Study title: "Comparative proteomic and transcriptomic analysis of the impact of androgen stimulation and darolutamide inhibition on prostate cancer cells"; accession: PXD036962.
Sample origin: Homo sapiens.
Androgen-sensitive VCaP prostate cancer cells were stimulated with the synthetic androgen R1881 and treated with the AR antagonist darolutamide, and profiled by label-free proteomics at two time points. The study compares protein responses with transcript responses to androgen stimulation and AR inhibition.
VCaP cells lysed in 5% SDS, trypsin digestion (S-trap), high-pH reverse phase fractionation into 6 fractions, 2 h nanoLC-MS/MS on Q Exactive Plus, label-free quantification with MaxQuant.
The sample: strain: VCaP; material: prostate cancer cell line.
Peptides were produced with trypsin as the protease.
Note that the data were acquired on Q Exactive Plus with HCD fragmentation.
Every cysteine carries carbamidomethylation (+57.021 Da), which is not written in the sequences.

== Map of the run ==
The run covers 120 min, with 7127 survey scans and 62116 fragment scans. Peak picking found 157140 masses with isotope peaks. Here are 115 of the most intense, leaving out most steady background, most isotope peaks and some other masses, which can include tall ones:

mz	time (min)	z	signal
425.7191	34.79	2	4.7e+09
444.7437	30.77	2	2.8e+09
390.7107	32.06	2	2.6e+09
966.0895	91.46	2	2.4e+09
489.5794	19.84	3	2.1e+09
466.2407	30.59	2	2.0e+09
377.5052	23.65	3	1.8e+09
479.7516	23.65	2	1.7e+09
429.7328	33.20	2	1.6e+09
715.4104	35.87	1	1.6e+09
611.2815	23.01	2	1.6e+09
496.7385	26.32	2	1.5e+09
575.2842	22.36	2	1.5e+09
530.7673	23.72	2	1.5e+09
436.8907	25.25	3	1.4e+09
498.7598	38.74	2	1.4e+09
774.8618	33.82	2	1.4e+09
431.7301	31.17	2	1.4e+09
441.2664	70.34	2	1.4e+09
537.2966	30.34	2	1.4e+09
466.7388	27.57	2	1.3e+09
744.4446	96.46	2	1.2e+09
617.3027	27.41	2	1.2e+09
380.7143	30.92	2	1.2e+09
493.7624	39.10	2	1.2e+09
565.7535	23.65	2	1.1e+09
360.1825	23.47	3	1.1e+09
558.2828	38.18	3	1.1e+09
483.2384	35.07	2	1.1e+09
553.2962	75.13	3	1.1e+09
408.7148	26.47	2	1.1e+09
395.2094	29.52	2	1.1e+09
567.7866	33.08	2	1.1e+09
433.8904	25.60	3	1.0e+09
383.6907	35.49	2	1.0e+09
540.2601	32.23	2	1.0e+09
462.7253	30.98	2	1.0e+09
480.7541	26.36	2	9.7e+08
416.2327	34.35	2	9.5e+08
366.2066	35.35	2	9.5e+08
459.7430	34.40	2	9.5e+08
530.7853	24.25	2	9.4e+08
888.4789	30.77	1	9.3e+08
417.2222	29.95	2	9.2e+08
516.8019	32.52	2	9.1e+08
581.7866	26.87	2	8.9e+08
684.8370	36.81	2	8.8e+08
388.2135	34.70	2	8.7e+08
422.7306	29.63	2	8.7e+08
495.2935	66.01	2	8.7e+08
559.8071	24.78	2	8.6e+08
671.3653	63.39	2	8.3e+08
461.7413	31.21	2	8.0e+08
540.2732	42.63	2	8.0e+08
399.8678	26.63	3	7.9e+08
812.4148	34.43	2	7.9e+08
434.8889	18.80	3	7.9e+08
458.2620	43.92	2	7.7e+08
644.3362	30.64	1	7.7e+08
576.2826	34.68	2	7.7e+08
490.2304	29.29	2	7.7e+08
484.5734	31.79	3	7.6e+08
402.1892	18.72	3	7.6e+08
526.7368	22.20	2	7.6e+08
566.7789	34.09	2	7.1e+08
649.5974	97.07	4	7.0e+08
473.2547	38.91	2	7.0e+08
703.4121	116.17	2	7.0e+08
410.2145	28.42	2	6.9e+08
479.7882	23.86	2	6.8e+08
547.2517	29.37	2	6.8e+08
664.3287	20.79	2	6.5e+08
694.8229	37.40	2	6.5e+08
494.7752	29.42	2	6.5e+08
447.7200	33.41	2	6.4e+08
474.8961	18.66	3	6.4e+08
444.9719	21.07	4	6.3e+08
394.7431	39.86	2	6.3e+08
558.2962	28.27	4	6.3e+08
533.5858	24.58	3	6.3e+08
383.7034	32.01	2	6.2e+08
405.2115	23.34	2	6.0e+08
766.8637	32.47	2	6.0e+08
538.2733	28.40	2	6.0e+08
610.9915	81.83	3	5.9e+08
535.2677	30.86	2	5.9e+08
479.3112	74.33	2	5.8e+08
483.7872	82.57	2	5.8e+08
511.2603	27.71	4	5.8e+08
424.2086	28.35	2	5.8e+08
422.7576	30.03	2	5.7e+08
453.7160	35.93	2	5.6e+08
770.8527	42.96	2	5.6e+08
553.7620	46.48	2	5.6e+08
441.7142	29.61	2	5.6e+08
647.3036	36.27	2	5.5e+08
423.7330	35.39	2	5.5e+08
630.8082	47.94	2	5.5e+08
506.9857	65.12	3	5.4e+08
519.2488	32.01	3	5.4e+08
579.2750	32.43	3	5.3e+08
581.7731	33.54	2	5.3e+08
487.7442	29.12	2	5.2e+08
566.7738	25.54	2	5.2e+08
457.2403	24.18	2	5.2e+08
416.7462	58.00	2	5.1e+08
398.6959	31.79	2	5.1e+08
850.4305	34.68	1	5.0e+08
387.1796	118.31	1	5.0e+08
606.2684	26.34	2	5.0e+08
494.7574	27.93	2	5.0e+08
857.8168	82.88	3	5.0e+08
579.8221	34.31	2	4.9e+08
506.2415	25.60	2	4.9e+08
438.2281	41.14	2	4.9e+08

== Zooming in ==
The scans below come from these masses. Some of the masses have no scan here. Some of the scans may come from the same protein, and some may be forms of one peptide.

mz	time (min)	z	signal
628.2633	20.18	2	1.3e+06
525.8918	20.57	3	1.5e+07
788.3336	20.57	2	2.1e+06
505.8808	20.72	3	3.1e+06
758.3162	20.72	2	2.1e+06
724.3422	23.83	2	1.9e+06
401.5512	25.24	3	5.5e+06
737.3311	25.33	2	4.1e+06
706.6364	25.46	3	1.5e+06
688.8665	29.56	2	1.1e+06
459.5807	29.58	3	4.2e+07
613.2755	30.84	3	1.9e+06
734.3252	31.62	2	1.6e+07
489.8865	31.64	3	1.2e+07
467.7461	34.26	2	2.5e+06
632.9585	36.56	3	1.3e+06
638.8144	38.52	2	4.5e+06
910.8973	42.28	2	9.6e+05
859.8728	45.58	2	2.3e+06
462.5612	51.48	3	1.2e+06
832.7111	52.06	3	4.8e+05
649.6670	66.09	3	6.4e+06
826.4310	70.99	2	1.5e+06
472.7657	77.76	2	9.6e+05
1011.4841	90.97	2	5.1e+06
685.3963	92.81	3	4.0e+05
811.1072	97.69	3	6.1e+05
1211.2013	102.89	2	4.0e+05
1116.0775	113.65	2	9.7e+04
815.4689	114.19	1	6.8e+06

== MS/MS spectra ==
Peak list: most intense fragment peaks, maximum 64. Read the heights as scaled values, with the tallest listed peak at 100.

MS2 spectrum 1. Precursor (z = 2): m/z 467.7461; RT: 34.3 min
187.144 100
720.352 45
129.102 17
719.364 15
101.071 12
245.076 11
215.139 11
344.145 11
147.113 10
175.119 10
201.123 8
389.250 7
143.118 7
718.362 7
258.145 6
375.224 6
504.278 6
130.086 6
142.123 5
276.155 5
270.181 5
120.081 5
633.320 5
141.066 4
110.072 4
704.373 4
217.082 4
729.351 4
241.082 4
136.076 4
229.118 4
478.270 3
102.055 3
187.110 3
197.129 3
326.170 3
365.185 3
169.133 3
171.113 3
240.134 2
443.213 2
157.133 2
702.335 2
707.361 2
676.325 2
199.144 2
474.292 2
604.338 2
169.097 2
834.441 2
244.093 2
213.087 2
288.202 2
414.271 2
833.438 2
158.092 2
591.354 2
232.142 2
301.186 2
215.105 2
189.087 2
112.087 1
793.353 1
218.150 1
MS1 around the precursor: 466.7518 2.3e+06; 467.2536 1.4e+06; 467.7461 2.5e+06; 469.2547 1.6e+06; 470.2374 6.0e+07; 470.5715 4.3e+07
What each peak is:
175.119,y1 +R
288.202,y2 +I
389.250,y3 +T
504.278,y4 +D
633.320,y5 +E
720.352,y6 +S
833.438,y7 +I
215.139,b2 +TI
158.092,y1-NH3
702.335,y6-H2O
197.129,b2-H2O
187.144,a2
189.087,SE-CO internal
201.123,IS internal
217.082,SE internal
245.076,ED internal
102.055,immonium E
112.087,immonium R-NH3
834.441,y7+i
Ranked matches:
- TISEDTIR - favoured, 65%
- TLSEDTIR - outside chance, 30%
Mass alone cannot separate the I and L versions.

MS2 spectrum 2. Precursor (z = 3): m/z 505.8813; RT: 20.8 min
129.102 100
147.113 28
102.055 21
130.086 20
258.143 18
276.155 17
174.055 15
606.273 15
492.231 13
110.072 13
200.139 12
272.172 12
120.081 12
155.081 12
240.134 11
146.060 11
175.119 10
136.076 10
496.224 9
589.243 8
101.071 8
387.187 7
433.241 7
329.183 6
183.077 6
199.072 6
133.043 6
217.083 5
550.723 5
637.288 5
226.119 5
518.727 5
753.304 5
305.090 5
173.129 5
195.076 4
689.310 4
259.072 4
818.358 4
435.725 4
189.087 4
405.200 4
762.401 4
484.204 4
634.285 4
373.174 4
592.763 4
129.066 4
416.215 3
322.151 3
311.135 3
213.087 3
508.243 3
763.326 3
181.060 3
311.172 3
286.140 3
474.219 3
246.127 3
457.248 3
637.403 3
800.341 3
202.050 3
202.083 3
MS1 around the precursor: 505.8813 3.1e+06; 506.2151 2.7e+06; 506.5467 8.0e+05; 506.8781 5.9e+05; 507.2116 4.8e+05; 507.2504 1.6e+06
What each peak is:
147.113,y1 +K
276.155,y2 +E
405.200,y3 +E
492.231,y4 +S
606.273,y5 +N
753.304,y6 +M[+15.9949]
200.139,b2 +AK
329.183,b3 +E
416.215,b4 +S
634.285,b5 +W[+31.9898]
763.326,b6 +E
129.102,y1-H2O
130.086,y1-NH3
258.143,y2-H2O
387.187,y3-H2O
474.219,y4-H2O
589.243,y5-NH3
689.310,y6-CH4SO
818.358,y7-CH4SO
311.172,b3-H2O
102.055,immonium E
Ranked matches:
- AKESW[+31.9898]EM[+15.9949]NSEEK - probable, 90%

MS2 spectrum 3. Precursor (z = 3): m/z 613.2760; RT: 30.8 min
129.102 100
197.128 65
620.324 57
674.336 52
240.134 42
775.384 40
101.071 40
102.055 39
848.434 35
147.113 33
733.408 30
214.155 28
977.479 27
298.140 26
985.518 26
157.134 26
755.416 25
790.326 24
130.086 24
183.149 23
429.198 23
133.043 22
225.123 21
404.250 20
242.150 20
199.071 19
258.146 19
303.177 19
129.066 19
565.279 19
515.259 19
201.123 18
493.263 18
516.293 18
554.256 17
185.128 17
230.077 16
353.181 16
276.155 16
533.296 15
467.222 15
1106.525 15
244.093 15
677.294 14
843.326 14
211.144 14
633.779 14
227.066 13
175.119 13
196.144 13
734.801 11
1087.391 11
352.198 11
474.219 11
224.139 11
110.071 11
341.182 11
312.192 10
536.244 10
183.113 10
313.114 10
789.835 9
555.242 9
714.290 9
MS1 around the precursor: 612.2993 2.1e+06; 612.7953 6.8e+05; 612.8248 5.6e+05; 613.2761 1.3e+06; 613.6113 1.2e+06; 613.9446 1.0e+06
What each peak is:
147.113,y1 +K
276.155,y2 +E
404.250,y3 +K
533.296,y4 +E
620.324,y5 +S
733.408,y6 +L
848.434,y7 +D
977.479,y8 +E
1106.525,y9 +E
633.779,y10(2+) +C
677.294,y11(2+) +S
734.801,y12(2+) +D
242.150,b2 +QL
129.102,y1-H2O
130.086,y1-NH3
258.146,y2-H2O
789.835,y13-H2O(2+)
790.326,y13-NH3(2+)
224.139,b2-H2O
225.123,b2-NH3
352.198,b3-H2O
353.181,b3-NH3
467.222,b4-H2O
554.256,b5-H2O
555.242,b5-NH3
714.290,b6-H2O
843.326,b7-H2O
1087.391,b9-H2O
101.071,a1
214.155,a2
183.113,LS-H2O internal
201.123,LS internal
244.093,QD internal
474.219,SEKE internal
102.055,immonium E
133.043,immonium C(cam)
Ranked matches:
- QLQDSCEEDLSEKEK - secure, 99%

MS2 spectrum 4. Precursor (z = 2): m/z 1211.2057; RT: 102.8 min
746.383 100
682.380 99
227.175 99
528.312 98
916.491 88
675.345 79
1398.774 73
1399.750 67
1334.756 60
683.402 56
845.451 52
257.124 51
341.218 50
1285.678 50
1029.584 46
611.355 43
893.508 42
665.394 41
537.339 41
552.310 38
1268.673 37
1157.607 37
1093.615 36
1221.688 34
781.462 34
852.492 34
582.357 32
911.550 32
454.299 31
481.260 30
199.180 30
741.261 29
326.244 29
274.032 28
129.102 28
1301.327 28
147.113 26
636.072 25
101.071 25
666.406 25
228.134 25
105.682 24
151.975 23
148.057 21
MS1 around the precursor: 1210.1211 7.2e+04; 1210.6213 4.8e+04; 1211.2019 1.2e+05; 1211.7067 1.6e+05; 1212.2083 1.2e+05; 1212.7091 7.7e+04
What each peak is:
147.113,y1 +K
528.312,y5
675.345,y6 +M[+15.9949]
746.383,y7 +A
845.451,y8 +V
916.491,y9 +A
1029.584,y10 +L
1285.678,y12 +QQ
1398.774,y13 +L
227.175,b2 +IL
326.244,b3 +V
454.299,b4 +Q
582.357,b5 +Q
683.402,b6 +T
129.102,y1-H2O
852.492,y9-CH4SO
1221.688,y12-CH4SO
1268.673,y12-NH3
665.394,b6-H2O
893.508,b8-NH3
199.180,a2
228.134,VQ internal
257.124,QQ internal
341.218,LVQ internal
101.071,immonium Q
Ranked matches:
- ILVQQTLNILQQLAVAM[+15.9949]GPNIK - secure, 99%

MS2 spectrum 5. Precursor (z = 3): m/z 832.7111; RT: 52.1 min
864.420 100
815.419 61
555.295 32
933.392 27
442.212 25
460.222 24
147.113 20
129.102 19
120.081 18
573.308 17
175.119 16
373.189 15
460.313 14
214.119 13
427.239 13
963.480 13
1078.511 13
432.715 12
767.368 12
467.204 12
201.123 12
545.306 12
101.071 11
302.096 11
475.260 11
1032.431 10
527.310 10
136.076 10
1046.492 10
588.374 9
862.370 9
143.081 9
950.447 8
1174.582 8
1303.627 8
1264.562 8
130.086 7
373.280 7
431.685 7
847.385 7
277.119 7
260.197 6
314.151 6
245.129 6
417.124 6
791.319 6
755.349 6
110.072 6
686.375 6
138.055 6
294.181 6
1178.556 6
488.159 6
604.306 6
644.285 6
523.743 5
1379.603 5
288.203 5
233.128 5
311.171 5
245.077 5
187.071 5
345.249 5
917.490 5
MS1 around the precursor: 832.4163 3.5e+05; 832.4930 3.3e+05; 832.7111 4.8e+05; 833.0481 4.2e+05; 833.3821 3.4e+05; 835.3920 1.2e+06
What each peak is:
175.119,y1 +R
475.260,y4 +NSV
604.306,y5 +E
767.368,y6 +Y
864.420,y7 +P
432.715,y7(2+)
963.480,y8 +V
1078.511,y9 +D
1264.562,y11 +GE
1379.603,y12 +D
791.319,b7
862.370,b8 +A
431.685,b8(2+)
933.392,b9 +A
467.204,b9(2+)
1046.492,b10 +L
523.743,b10(2+)
847.385,y7-NH3
302.096,DGE internal
417.124,DGED internal
136.076,immonium Y
Ranked matches:
- AM[+15.9949]AKDEEAALADGEDVPYENSVR - secure, 99%

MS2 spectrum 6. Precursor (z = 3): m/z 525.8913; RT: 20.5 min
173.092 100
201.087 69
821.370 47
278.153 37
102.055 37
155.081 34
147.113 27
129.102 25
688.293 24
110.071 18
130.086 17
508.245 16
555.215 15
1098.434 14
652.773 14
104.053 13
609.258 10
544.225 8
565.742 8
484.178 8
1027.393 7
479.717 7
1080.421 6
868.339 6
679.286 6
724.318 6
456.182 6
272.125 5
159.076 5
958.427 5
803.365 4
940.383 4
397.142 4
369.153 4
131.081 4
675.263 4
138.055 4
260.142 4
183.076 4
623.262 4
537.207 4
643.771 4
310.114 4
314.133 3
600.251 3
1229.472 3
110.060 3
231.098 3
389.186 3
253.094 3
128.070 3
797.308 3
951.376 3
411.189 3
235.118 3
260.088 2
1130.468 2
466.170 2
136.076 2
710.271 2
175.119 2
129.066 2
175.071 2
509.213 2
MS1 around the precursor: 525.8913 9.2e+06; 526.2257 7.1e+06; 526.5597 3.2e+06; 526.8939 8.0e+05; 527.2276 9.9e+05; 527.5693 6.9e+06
What each peak is:
147.113,y1 +K
278.153,y2 +M
508.245,y4 +TE
724.318,y6 +TD
821.370,y7 +P
411.189,y7(2+)
958.427,y8 +H
479.717,y8(2+)
1130.468,y10 +GD
565.742,y10(2+)
609.258,y11(2+) +S
652.773,y12(2+) +S
688.293,y13(2+) +A
201.087,b2 +AE
272.125,b3 +A
129.102,y1-H2O
130.086,y1-NH3
260.142,y2-H2O
389.186,y3-H2O
803.365,y7-H2O
600.251,y11-H2O(2+)
643.771,y12-H2O(2+)
679.286,y13-H2O(2+)
183.076,b2-H2O
173.092,a2
131.081,AS-CO internal
159.076,AS internal
175.071,SS internal
231.098,TE internal
235.118,HP internal
253.094,DH internal
260.088,SGD internal
310.114,GDH internal
314.133,PTD internal
544.225,PTDTE internal
675.263,PTDTEM internal
102.055,immonium E
104.053,immonium M
110.071,immonium H
Ranked matches:
- AEASSGDHPTDTEMK - secure, 99%

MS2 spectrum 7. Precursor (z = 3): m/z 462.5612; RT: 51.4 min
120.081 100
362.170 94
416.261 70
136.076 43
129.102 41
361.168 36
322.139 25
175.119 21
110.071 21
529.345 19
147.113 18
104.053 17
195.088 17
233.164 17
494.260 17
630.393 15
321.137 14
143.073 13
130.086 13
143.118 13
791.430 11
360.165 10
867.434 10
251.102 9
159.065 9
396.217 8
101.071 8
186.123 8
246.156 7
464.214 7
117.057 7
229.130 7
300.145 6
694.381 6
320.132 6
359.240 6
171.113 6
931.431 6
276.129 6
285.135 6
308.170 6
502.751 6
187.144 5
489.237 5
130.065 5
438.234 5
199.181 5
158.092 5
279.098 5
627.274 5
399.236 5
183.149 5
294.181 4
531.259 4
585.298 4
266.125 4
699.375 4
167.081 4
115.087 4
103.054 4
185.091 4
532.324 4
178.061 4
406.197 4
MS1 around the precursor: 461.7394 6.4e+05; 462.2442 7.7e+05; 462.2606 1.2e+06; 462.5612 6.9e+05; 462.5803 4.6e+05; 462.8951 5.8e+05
What each peak is:
147.113,y1 +K
294.181,y2 +F
438.234,y4 +GS
585.298,y5 +F
931.431,y8 +AQM[+15.9949]
129.102,y1-H2O
130.086,y1-NH3
867.434,y8-CH4SO
233.164,a2
266.125,GHA internal
308.170,LGH internal
101.071,immonium Q
104.053,immonium M
110.071,immonium H
120.081,immonium F
Ranked matches:
- FLGHAQM[+15.9949]FGSFK - probable, 90%
Likely also present: GKDYYQTLGLAR (3+, m/z 462.25): y1 175.119, b2 186.123, y2 246.156, y3 359.240, y4 416.261, b4 464.214, y5 529.345, b5 627.274, y6 630.393

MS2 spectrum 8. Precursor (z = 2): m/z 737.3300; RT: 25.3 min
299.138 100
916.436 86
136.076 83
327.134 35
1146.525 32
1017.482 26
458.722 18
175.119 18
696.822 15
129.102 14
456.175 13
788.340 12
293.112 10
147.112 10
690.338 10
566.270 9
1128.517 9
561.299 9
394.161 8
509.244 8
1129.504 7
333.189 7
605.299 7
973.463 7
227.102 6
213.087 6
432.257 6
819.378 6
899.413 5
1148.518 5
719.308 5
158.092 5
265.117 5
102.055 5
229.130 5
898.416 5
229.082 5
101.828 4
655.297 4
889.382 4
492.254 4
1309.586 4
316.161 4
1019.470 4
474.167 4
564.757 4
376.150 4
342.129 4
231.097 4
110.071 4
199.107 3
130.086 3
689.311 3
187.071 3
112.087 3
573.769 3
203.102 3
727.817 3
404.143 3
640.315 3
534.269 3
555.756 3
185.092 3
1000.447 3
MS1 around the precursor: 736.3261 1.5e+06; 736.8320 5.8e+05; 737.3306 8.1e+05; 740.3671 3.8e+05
What each peak is:
147.112,y1 +K
432.257,y3 +RE
561.299,y4 +E
690.338,y5 +E
819.378,y6 +E
916.436,y7 +P
458.722,y7(2+)
1017.482,y8 +T
509.244,y8(2+)
1146.525,y9 +E
573.769,y9(2+)
1309.586,y10 +Y
655.297,y10(2+)
327.134,b2 +YY
456.175,b3 +E
129.102,y1-H2O
130.086,y1-NH3
898.416,y7-H2O
899.413,y7-NH3
1000.447,y8-NH3
1128.517,y9-H2O
1129.504,y9-NH3
564.757,y9-H2O(2+)
299.138,a2
727.817,p-H2O(2+)
199.107,TP internal
203.102,ET-CO internal
213.087,ET-H2O internal
227.102,PE internal
231.097,ET internal
265.117,YE-CO internal
293.112,YE internal
376.150,YET-H2O internal
394.161,YET internal
102.055,immonium E
112.087,immonium R-NH3
136.076,immonium Y
Ranked matches:
- YYETPEEEREK as its M+1 isotope - secure, 99%

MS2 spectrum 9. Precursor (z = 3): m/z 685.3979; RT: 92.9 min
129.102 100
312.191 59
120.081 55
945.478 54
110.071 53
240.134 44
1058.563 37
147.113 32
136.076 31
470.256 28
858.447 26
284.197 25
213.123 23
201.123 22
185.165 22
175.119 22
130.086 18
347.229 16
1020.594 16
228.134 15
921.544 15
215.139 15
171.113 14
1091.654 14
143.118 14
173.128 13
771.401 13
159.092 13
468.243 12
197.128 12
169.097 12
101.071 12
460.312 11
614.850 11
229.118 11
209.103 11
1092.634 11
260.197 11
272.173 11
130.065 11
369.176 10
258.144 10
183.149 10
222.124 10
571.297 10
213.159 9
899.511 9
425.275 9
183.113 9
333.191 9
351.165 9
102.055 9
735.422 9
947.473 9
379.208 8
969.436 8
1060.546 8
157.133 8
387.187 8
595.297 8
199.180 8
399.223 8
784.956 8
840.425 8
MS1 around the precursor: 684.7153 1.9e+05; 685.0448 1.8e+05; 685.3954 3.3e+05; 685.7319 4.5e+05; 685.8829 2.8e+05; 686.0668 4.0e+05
What each peak is:
147.113,y1 +K
260.197,y2 +L
347.229,y3 +S
460.312,y4 +L
921.544,y8
1020.594,y9 +V
1091.654,y10 +A
614.850,y11(2+) +H
735.422,y14(2+) +AVA
784.956,y15(2+) +V
258.144,b2 +EK
387.187,b3 +E
129.102,y1-H2O
130.086,y1-NH3
240.134,b2-H2O
369.176,b3-H2O
468.243,b4-H2O
102.055,a1
284.197,AVL internal
379.208,AVAH internal
399.223,EVVA internal
101.071,immonium Q
110.071,immonium H
136.076,immonium Y
Ranked matches:
- EKEVVAVAHAVYQAVLSLK - probable, 90%

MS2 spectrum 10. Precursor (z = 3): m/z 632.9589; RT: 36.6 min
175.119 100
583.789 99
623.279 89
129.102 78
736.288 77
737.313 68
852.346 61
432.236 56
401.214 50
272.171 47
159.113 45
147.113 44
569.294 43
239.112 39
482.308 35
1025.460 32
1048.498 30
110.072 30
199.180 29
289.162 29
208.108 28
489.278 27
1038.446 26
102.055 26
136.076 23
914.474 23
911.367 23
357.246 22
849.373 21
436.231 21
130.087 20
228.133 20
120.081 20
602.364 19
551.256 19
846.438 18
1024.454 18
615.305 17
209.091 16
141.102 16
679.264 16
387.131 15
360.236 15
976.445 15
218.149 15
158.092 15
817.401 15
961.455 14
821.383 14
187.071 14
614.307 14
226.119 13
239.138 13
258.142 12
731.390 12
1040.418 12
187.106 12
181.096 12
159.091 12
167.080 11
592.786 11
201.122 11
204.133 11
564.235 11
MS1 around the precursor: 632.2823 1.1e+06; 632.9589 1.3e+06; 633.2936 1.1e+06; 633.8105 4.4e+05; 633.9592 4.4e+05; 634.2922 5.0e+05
What each peak is:
175.119,y1 +R
360.236,y3 +GK
489.278,y4 +E
602.364,y5 +I
731.390,y6 +E
846.438,y7 +D
961.455,y8 +D
1048.498,y9 +S
564.235,b4
679.264,b5 +D
736.288,b6 +G
849.373,b7 +I
158.092,y1-NH3
821.383,a7
258.142,GIS internal
102.055,immonium E
136.076,immonium Y
Ranked matches:
- RYEDDGISDDEIEGKR - secure, 99%

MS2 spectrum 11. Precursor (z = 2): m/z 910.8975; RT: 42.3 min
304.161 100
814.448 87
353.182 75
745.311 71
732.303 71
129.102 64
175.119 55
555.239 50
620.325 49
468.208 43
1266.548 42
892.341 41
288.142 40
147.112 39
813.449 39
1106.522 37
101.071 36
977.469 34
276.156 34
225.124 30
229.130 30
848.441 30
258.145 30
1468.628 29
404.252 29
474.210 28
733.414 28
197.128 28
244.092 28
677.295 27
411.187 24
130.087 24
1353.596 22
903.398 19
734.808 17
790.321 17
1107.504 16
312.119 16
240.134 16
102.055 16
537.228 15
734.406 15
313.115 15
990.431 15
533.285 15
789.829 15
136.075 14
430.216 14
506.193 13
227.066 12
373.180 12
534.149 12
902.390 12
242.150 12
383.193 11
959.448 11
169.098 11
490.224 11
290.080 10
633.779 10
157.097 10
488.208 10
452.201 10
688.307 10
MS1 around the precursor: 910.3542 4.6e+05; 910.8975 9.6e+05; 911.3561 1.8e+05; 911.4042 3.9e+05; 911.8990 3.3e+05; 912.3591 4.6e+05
Relative to scan 3, this peptide measures about 17.03 Da lighter. Recurring here: scan 3's y5, y6, y7, y8, y9, y10(2+), y11(2+) and y12(2+). Shifted by that mass: that scan's b2 to 225.124.
What each peak is:
147.112,y1 +K
276.156,y2 +E
404.252,y3 +K
620.325,y5 +SE
733.414,y6 +L
848.441,y7 +D
977.469,y8 +E
1106.522,y9 +E
1266.548,y10 +C
633.779,y10(2+)
1353.596,y11 +S
677.295,y11(2+)
1468.628,y12 +D
734.808,y12(2+)
225.124,b2 +[-17.0265]-QL
353.182,b3 +Q
468.208,b4 +D
555.239,b5 +S
129.102,y1-H2O
130.087,y1-NH3
258.145,y2-H2O
789.829,y13-H2O(2+)
790.321,y13-NH3(2+)
537.228,b5-H2O
197.128,a2
902.390,p-NH3(2+)
242.150,LQ internal
244.092,QD internal
290.080,CE internal
534.149,CEED internal
101.071,immonium Q
102.055,immonium E
Ranked matches:
- [-17.0265]-QLQDSCEEDLSEKEK - secure, 99%

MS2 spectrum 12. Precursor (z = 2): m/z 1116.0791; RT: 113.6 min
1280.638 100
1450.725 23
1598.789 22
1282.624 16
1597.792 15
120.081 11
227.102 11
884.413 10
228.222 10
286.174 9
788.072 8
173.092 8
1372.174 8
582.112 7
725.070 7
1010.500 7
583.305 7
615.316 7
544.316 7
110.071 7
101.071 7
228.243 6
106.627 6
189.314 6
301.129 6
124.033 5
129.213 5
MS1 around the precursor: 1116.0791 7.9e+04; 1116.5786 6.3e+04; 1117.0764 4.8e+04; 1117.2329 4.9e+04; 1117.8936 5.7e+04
What each peak is:
884.413,y7
1280.638,y10 +PLW
1450.725,y12 +GI
1597.792,y13 +F
173.092,b2 +TA
286.174,b3 +L
615.316,b6-H2O
101.071,immonium Q
120.081,immonium F
1598.789,y13+i
Ranked matches:
- TALM[+15.9949]SLFGIPLWYFSQSPR as its M+1 isotope - probable, 90%

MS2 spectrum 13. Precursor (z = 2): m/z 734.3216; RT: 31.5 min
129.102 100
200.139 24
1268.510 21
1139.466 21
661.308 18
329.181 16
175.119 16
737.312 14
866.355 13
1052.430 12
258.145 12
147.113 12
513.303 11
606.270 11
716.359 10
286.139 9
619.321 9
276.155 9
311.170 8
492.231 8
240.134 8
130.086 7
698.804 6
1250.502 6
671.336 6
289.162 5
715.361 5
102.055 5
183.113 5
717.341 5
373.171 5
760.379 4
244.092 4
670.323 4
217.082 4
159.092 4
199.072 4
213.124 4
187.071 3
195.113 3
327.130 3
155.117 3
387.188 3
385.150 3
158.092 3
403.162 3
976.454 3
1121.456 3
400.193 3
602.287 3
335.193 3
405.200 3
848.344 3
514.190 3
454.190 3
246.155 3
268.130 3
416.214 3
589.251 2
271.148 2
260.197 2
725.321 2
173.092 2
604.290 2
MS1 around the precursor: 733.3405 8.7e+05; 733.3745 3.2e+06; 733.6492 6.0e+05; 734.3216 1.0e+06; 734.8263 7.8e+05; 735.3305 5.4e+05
Compared with scan 2, the neutral mass is about 47.99 Da lighter. Shared peaks include scan 2's b2, b3, b4, y1, y2, y3, y4 and y5.
What each peak is:
147.113,y1 +K
276.155,y2 +E
405.200,y3 +E
492.231,y4 +S
606.270,y5 +N
737.312,y6 +M
866.355,y7 +E
1052.430,y8 +W
1139.466,y9 +S
1268.510,y10 +E
698.804,y11(2+) +K
200.139,b2 +AK
329.181,b3 +E
416.214,b4 +S
602.287,b5 +W
129.102,y1-H2O
130.086,y1-NH3
258.145,y2-H2O
387.188,y3-H2O
589.251,y5-NH3
848.344,y7-H2O
1121.456,y9-H2O
1250.502,y10-H2O
183.113,b2-NH3
311.170,b3-H2O
725.321,p-H2O(2+)
199.072,ES-H2O internal
217.082,ES internal
385.150,ESW-H2O internal
403.162,ESW internal
102.055,immonium E
159.092,immonium W
Ranked matches:
- AKESWEMNSEEK - probable, 90%

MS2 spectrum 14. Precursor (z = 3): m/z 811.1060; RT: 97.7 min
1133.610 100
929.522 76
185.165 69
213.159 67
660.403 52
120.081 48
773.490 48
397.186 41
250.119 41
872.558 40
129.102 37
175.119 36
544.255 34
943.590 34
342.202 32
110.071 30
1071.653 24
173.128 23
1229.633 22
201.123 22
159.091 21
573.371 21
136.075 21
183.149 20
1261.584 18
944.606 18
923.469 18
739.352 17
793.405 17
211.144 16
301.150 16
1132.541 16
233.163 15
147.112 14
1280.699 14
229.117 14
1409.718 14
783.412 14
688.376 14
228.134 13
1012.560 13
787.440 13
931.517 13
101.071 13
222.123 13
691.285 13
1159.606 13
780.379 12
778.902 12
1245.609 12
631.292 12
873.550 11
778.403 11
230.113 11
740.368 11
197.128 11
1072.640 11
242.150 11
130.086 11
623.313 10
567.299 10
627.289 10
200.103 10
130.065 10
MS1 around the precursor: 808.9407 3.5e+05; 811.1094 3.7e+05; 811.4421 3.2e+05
What each peak is:
175.119,y1 +R
573.371,y5
660.403,y6 +S
773.490,y7 +L
872.558,y8 +V
943.590,y9 +A
1071.653,y10 +Q
1132.541,b10
1261.584,b11 +E
631.292,b11(2+)
780.379,b14(2+) +VQA
567.299,b5-NH3
101.071,immonium Q
Ranked matches:
- KPVVCTCSTVEVQAVLSALLTR - probable, 90%
Likely also present: LVEFPLLASWYQR (2+, m/z 811.44): b2 213.159, b3 342.202, y5 739.352, y7 923.469, y9 1133.610, y11 1409.718

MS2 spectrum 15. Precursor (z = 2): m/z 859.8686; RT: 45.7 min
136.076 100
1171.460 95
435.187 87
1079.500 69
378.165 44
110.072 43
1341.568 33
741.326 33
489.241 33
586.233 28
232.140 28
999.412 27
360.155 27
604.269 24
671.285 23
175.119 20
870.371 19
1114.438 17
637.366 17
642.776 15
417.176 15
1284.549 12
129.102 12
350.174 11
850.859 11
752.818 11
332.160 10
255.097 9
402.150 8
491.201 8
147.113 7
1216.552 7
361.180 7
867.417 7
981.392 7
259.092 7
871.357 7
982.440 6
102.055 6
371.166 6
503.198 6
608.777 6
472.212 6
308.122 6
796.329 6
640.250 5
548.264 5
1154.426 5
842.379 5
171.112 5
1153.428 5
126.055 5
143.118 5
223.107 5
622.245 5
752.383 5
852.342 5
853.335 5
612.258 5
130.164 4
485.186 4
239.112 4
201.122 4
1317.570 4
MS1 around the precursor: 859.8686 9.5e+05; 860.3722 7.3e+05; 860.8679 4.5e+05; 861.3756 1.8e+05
What each peak is:
175.119,y1 +R
232.140,y2 +G
361.180,y3 +E
489.241,y4 +Q
604.269,y5 +D
741.326,y6 +H
870.371,y7 +E
999.412,y8 +E
1114.438,y9 +D
1171.460,y10 +G
586.233,y10(2+)
1284.549,y11 +I
642.776,y11(2+)
1341.568,y12 +G
671.285,y12(2+)
752.818,y13(2+) +Y
796.329,y14(2+) +S
378.165,b3 +[+27.9949]-VSY
435.187,b4 +G
472.212,y4-NH3
853.335,y7-NH3
491.201,y8-H2O(2+)
1154.426,y10-NH3
360.155,b3-H2O
417.176,b4-H2O
350.174,a3
850.859,p-H2O(2+)
143.118,GI-CO internal
171.112,GI internal
259.092,EE internal
308.122,SYG internal
102.055,immonium E
110.072,immonium H
136.076,immonium Y
Ranked matches:
- [+27.9949]-VSYGIGDEEHDQEGR - probable, 90%

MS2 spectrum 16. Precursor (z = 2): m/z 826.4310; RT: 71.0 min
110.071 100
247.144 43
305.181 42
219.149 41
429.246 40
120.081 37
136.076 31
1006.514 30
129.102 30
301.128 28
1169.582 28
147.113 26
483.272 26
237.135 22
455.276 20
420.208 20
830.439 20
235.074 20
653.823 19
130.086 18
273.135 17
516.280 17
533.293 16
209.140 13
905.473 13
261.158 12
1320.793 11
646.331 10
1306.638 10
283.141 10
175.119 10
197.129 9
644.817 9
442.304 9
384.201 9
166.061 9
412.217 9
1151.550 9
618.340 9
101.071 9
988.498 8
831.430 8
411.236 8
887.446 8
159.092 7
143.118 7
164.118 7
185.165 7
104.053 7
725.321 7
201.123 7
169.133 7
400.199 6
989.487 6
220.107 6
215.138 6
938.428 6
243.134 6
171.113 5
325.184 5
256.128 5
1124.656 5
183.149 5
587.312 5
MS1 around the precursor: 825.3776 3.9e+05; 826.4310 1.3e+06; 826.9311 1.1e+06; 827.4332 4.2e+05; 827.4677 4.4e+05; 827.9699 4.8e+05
What each peak is:
147.113,y1 +K
305.181,y3 +GT
420.208,y4 +D
533.293,y5 +L
905.473,y8 +GW[+15.9949]L
1006.514,y9 +T
1169.582,y10 +Y
1306.638,y11 +H
653.823,y11(2+)
247.144,b2 +VF
483.272,b4 +VH
646.331,b5 +Y
129.102,y1-H2O
130.086,y1-NH3
830.439,y7-H2O
831.430,y7-NH3
989.487,y9-NH3
644.817,y11-H2O(2+)
219.149,a2
455.276,a4
618.340,a5
209.140,VH-CO internal
237.135,VH internal
273.135,HY-CO internal
301.128,HY internal
384.201,FVH internal
400.199,VHY internal
429.246,W[+15.9949]LL internal
110.071,immonium H
120.081,immonium F
136.076,immonium Y
159.092,immonium W
Ranked matches:
- VFVHYTGW[+15.9949]LLDGTK - favoured, 70%

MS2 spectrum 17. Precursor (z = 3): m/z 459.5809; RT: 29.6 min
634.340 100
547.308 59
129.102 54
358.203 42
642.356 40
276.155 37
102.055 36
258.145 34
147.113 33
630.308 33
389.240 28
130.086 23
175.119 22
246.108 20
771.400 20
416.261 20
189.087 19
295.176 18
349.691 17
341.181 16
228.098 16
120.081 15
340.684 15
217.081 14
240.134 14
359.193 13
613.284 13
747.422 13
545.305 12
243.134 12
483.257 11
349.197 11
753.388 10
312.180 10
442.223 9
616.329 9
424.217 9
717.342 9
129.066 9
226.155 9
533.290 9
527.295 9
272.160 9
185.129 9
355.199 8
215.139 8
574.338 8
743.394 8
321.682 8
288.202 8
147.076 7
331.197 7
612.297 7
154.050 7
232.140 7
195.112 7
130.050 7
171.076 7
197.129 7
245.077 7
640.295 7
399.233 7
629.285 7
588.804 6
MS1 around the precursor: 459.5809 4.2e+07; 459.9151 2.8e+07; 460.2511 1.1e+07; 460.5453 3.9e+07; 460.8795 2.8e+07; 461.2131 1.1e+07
What each peak is:
147.113,y1 +K
276.155,y2 +E
389.240,y3 +L
547.308,y5 +SA
634.340,y6 +S
747.422,y7 +L
129.102,b2(2+) +KK
630.308,b5 +DEE
743.394,b6 +L
130.086,y1-NH3
258.145,y2-H2O
616.329,y6-H2O
355.199,b3-NH3
483.257,b4-H2O
612.297,b5-H2O
613.284,b5-NH3
185.129,AL internal
215.139,EL-CO internal
217.081,DE-CO internal
228.098,SSA-H2O internal
243.134,EL internal
245.077,DE internal
246.108,SSA internal
272.160,SAL internal
359.193,LSSA internal
102.055,immonium E
Ranked matches:
- KKDEELSSALEK - secure, 99%

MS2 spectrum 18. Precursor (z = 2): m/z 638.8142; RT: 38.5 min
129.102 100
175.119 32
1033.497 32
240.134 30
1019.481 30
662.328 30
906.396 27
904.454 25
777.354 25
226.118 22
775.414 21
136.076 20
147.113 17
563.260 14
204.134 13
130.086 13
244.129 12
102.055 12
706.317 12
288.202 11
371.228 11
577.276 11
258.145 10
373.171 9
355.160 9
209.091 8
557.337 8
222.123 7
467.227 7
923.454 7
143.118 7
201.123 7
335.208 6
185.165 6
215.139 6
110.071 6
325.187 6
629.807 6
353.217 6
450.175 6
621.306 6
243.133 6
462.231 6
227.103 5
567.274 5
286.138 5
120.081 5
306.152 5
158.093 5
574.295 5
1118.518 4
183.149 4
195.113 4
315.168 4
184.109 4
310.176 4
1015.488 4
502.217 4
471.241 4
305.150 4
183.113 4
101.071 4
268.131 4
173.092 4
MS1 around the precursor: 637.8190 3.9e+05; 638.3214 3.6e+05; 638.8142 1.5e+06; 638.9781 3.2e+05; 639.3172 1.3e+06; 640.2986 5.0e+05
What each peak is:
147.113,y1 +K
662.328,y6
775.414,y7 +L
904.454,y8 +E
1033.497,y9 +E
244.129,b2 +KD
373.171,b3 +E
502.217,b4 +E
129.102,y1-H2O
130.086,y1-NH3
258.145,y2-H2O
371.228,y3-H2O
1015.488,y9-H2O
226.118,b2-H2O
227.103,b2-NH3
355.160,b3-H2O
629.807,p-H2O(2+)
102.055,immonium E
Ranked matches:
- KDEELS[+27.9949]SALEK - uncertain, 40%
- KDEELSS[+27.9949]ALEK - uncertain, 40%
- DKEEIVICDR - outside chance, 10%

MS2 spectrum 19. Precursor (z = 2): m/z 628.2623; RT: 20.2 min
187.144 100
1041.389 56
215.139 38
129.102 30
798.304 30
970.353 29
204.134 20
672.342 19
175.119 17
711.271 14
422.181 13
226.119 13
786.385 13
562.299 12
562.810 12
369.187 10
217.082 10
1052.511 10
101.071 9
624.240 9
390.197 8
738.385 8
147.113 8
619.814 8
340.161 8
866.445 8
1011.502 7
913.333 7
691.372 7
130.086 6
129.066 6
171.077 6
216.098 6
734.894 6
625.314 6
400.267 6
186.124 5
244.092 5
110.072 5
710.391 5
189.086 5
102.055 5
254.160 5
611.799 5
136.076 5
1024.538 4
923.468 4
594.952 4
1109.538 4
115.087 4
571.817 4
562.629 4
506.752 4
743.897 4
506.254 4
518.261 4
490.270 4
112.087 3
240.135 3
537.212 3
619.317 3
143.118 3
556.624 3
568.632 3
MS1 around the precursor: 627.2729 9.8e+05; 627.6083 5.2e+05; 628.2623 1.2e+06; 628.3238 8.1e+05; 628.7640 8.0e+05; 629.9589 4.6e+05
What each peak is:
175.119,y1 +R
422.181,y3 +CS
537.212,y4 +D
624.240,y5 +S
711.271,y6 +S
798.304,y7 +S
913.333,y8 +D
970.353,y9 +G
1041.389,y10 +A
215.139,b2 +TL
187.144,a2
101.071,AG-CO internal
129.066,AG internal
244.092,AGD internal
112.087,immonium R-NH3
Ranked matches:
- TLAGDSSSDCSR - secure, 99%
Likely also present: RPDQQLQGEGK (2+, m/z 628.32): y1 147.113, y2 204.134, b2 254.160, b3 369.187, y4 390.197, b6 738.385, b7 866.445, b8 923.468, b9 1052.511, b10 1109.538

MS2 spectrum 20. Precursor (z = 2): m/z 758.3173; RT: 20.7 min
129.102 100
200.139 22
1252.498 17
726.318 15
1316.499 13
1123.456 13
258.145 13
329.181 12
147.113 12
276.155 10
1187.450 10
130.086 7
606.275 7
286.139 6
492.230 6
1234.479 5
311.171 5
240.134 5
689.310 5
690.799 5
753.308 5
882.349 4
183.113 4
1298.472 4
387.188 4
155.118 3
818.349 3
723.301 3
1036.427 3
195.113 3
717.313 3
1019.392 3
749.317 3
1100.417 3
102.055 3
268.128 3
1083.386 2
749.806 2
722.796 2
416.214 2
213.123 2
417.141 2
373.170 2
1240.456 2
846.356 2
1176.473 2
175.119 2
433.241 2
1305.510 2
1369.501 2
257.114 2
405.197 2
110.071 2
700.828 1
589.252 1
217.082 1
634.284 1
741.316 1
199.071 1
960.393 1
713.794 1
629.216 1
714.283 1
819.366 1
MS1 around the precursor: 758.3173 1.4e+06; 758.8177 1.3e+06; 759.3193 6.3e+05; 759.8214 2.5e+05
The same neutral mass as scan 2, in a different charge state and at about the same time. Shared peaks include scan 2's b4, b5, y1, y2, y3, y4, y5 and y6.
What each peak is:
147.113,y1 +K
276.155,y2 +E
405.197,y3 +E
492.230,y4 +S
606.275,y5 +N
753.308,y6 +M[+15.9949]
882.349,y7 +E
1100.417,y8 +W[+31.9898]
1187.450,y9 +S
1316.499,y10 +E
722.796,y11(2+) +K
200.139,b2 +AK
329.181,b3 +E
416.214,b4 +S
634.284,b5 +W[+31.9898]
129.102,y1-H2O
130.086,y1-NH3
258.145,y2-H2O
387.188,y3-H2O
589.252,y5-NH3
689.310,y6-CH4SO
818.349,y7-CH4SO
1036.427,y8-CH4SO
1083.386,y8-NH3
1123.456,y9-CH4SO
1252.498,y10-CH4SO
1298.472,y10-H2O
690.799,y11-CH4SO(2+)
713.794,y11-H2O(2+)
714.283,y11-NH3(2+)
183.113,b2-NH3
311.171,b3-H2O
1176.473,b10-CH4SO
726.318,p-CH4SO(2+)
749.317,p-H2O(2+)
749.806,p-NH3(2+)
199.071,ES-H2O internal
217.082,ES internal
102.055,immonium E
723.301,y11(2+)+i
Ranked matches:
- AKESW[+31.9898]EM[+15.9949]NSEEK - probable, 90%

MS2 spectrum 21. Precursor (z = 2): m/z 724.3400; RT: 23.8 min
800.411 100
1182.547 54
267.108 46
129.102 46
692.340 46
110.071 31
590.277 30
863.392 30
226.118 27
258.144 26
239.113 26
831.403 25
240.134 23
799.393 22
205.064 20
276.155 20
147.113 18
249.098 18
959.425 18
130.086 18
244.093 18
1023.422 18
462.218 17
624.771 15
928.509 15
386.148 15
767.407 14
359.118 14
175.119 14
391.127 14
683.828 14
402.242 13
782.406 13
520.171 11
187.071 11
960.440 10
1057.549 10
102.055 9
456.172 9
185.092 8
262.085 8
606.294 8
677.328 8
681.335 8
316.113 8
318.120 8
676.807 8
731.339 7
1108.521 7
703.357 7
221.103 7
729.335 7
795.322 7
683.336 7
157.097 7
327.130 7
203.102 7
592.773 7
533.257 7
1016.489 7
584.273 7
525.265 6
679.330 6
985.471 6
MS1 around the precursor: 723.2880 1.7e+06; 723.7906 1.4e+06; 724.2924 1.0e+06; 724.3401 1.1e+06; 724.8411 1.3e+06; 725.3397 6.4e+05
What each peak is:
147.113,y1 +K
276.155,y2 +E
462.218,y4 +GE
533.257,y5 +A
590.277,y6 +G
703.357,y7 +I
800.411,y8 +P
928.509,y9 +K
1057.549,y10 +E
205.064,b2 +M[+15.9949]G
262.085,b3 +G
391.127,b4 +E
520.171,b5 +E
129.102,y1-H2O
130.086,y1-NH3
258.144,y2-H2O
782.406,y8-H2O
327.130,b4-CH4SO
456.172,b5-CH4SO
1108.521,b12-CH4SO
692.340,p-CH4SO(2+)
244.093,GGE internal
316.113,GEE internal
525.265,PIGAGE internal
102.055,immonium E
Ranked matches:
- M[+15.9949]GGEEKPIGAGEEK - secure, 99%

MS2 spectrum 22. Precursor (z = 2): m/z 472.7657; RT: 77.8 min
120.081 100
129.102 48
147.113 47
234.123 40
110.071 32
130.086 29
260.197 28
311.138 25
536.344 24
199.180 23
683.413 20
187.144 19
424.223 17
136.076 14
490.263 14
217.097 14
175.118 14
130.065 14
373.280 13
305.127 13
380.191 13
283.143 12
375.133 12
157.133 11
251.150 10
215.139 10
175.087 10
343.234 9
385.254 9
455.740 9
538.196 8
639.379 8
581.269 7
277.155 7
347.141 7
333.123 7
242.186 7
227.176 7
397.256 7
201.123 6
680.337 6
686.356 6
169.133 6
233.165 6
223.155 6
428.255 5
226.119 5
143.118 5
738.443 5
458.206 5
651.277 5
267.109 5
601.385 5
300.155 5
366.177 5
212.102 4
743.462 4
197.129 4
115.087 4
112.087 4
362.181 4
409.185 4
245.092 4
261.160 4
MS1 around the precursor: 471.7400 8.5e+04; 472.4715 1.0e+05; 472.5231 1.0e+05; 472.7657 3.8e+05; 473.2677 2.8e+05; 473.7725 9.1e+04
What each peak is:
147.113,y1 +K
260.197,y2 +I
373.280,y3 +L
536.344,y4 +Y
683.413,y5 +F
409.185,b3 +NFF
129.102,y1-H2O
130.086,y1-NH3
242.186,y2-H2O
245.092,b2-NH3
234.123,a2
424.223,FYL internal
458.206,FFY internal
120.081,immonium F
136.076,immonium Y
Ranked matches:
- NFFYLIK - secure, 99%

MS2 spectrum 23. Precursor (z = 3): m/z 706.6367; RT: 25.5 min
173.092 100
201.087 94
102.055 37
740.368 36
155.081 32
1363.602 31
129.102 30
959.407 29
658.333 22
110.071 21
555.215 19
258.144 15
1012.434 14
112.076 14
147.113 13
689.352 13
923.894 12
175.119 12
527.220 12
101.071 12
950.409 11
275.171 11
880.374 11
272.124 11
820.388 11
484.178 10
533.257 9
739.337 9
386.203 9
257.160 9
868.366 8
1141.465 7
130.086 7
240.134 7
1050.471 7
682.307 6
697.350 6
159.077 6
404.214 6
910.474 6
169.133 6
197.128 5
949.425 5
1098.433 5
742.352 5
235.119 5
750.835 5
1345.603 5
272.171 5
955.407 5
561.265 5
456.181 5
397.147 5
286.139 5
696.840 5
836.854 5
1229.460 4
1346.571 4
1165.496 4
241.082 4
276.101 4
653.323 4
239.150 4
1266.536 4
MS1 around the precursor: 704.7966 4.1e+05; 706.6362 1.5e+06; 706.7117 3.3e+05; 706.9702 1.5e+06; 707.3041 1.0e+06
Relative to scan 6, the neutral mass is about 542.24 Da heavier. Shared peaks include scan 6's b2, b3 and y1. Shifted by that mass, divided by the ion's charge: scan 6's y2 to 820.388 (y6 here), y4 to 1050.471 (y8 here), y6 to 1266.536 (y10 here), y7 to 1363.602 (y11 here), y7(2+) to 682.307 (y11(2+) here).
What each peak is:
147.113,y1 +K
275.171,y2 +Q
404.214,y3 +E
533.257,y4 +E
689.352,y5 +K[+27.9949]
820.388,y6 +M
949.425,y7 +E
1050.471,y8 +T
1165.496,y9 +D
1266.536,y10 +T
1363.602,y11 +P
682.307,y11(2+)
750.835,y12(2+) +H
836.854,y14(2+) +GD
880.374,y15(2+) +S
923.894,y16(2+) +S
959.407,y17(2+) +A
201.087,b2 +AE
272.124,b3 +A
129.102,y1-H2O
130.086,y1-NH3
257.160,y2-H2O
258.144,y2-NH3
386.203,y3-H2O
1345.603,y11-H2O
1346.571,y11-NH3
950.409,y17-H2O(2+)
173.092,a2
159.077,AS internal
235.119,HP internal
286.139,K[+27.9949]E internal
397.147,SGDH internal
101.071,immonium Q
102.055,immonium E
110.071,immonium H
Ranked matches:
- AEASSGDHPTDTEMK[+27.9949]EEQK - probable, 90%

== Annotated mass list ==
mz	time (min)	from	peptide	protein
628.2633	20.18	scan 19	TLAGDSSSDCSR	KDM2A
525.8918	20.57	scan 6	AEASSGDHPTDTEMK	FKBP4
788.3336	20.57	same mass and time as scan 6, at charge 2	AEASSGDHPTDTEMK	FKBP4
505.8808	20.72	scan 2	AKESW[+31.9898]EM[+15.9949]NSEEK	FKBP4
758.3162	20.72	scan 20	AKESW[+31.9898]EM[+15.9949]NSEEK	FKBP4
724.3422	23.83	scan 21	M[+15.9949]GGEEKPIGAGEEK	TARS1
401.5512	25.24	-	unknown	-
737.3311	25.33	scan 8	YYETPEEEREK as its M+1 isotope	KDM2A
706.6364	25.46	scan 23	AEASSGDHPTDTEMK[+27.9949]EEQK	FKBP4
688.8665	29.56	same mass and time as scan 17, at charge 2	KKDEELSSALEK	TSG101
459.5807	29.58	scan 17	KKDEELSSALEK	TSG101
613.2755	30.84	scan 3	QLQDSCEEDLSEKEK	CCDC85C
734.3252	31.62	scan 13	AKESWEMNSEEK	FKBP4
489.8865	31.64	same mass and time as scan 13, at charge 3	AKESWEMNSEEK	FKBP4
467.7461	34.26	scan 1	TISEDTIR (I or L uncertain)	TSG101 (or a close relative)
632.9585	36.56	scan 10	RYEDDGISDDEIEGKR	KDM2A
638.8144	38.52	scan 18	KDEELS[+27.9949]SALEK (modification uncertain)	TSG101
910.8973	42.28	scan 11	[-17.0265]-QLQDSCEEDLSEKEK	CCDC85C
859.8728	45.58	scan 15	[+27.9949]-VSYGIGDEEHDQEGR	APEX1
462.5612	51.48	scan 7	FLGHAQM[+15.9949]FGSFK	PIK3C2A
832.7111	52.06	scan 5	AM[+15.9949]AKDEEAALADGEDVPYENSVR	SMG1
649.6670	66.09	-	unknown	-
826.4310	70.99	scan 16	VFVHYTGW[+15.9949]LLDGTK (uncertain)	FKBP4, if the peptide is right
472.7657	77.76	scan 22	NFFYLIK	PIK3C2A
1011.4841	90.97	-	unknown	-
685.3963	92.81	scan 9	EKEVVAVAHAVYQAVLSLK	SMG1
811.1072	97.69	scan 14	KPVVCTCSTVEVQAVLSALLTR	PACS1
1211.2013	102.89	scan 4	ILVQQTLNILQQLAVAM[+15.9949]GPNIK	CKAP5
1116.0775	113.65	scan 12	TALM[+15.9949]SLFGIPLWYFSQSPR as its M+1 isotope	SUN1
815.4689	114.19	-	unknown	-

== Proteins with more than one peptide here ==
- Scans 1, 17 and 18: 3 peptides of Tumor susceptibility gene 101 protein (TSG101, Q99816). These scans cover residues 220-227 and 293-304 of its 390 residues. 1 of the peptides could also come from a close relative.
- Scans 2, 6, 13, 20 and 23: 3 peptides of Peptidyl-prolyl cis-trans isomerase FKBP4 (FKBP4, Q02790). These scans cover residues 255-266 and 427-445 of its 459 residues. Scan 16 may belong here too.
- Scans 5 and 9: 2 peptides of Serine/threonine-protein kinase SMG1 (SMG1, Q96Q15). These scans cover residues 538-556 and 3431-3453 of its 3661 residues.
- Scans 7 and 22: 2 peptides of Phosphatidylinositol 4-phosphate 3-kinase C2 domain-containing subunit alpha (PIK3C2A, O00443). These scans cover residues 734-740 and 1272-1283 of its 1686 residues.
- Scans 8, 10 and 19: 3 peptides of Lysine-specific demethylase 2A (KDM2A, Q9Y2K7). These scans cover residues 21-36, 129-139 and 420-431 of its 1162 residues.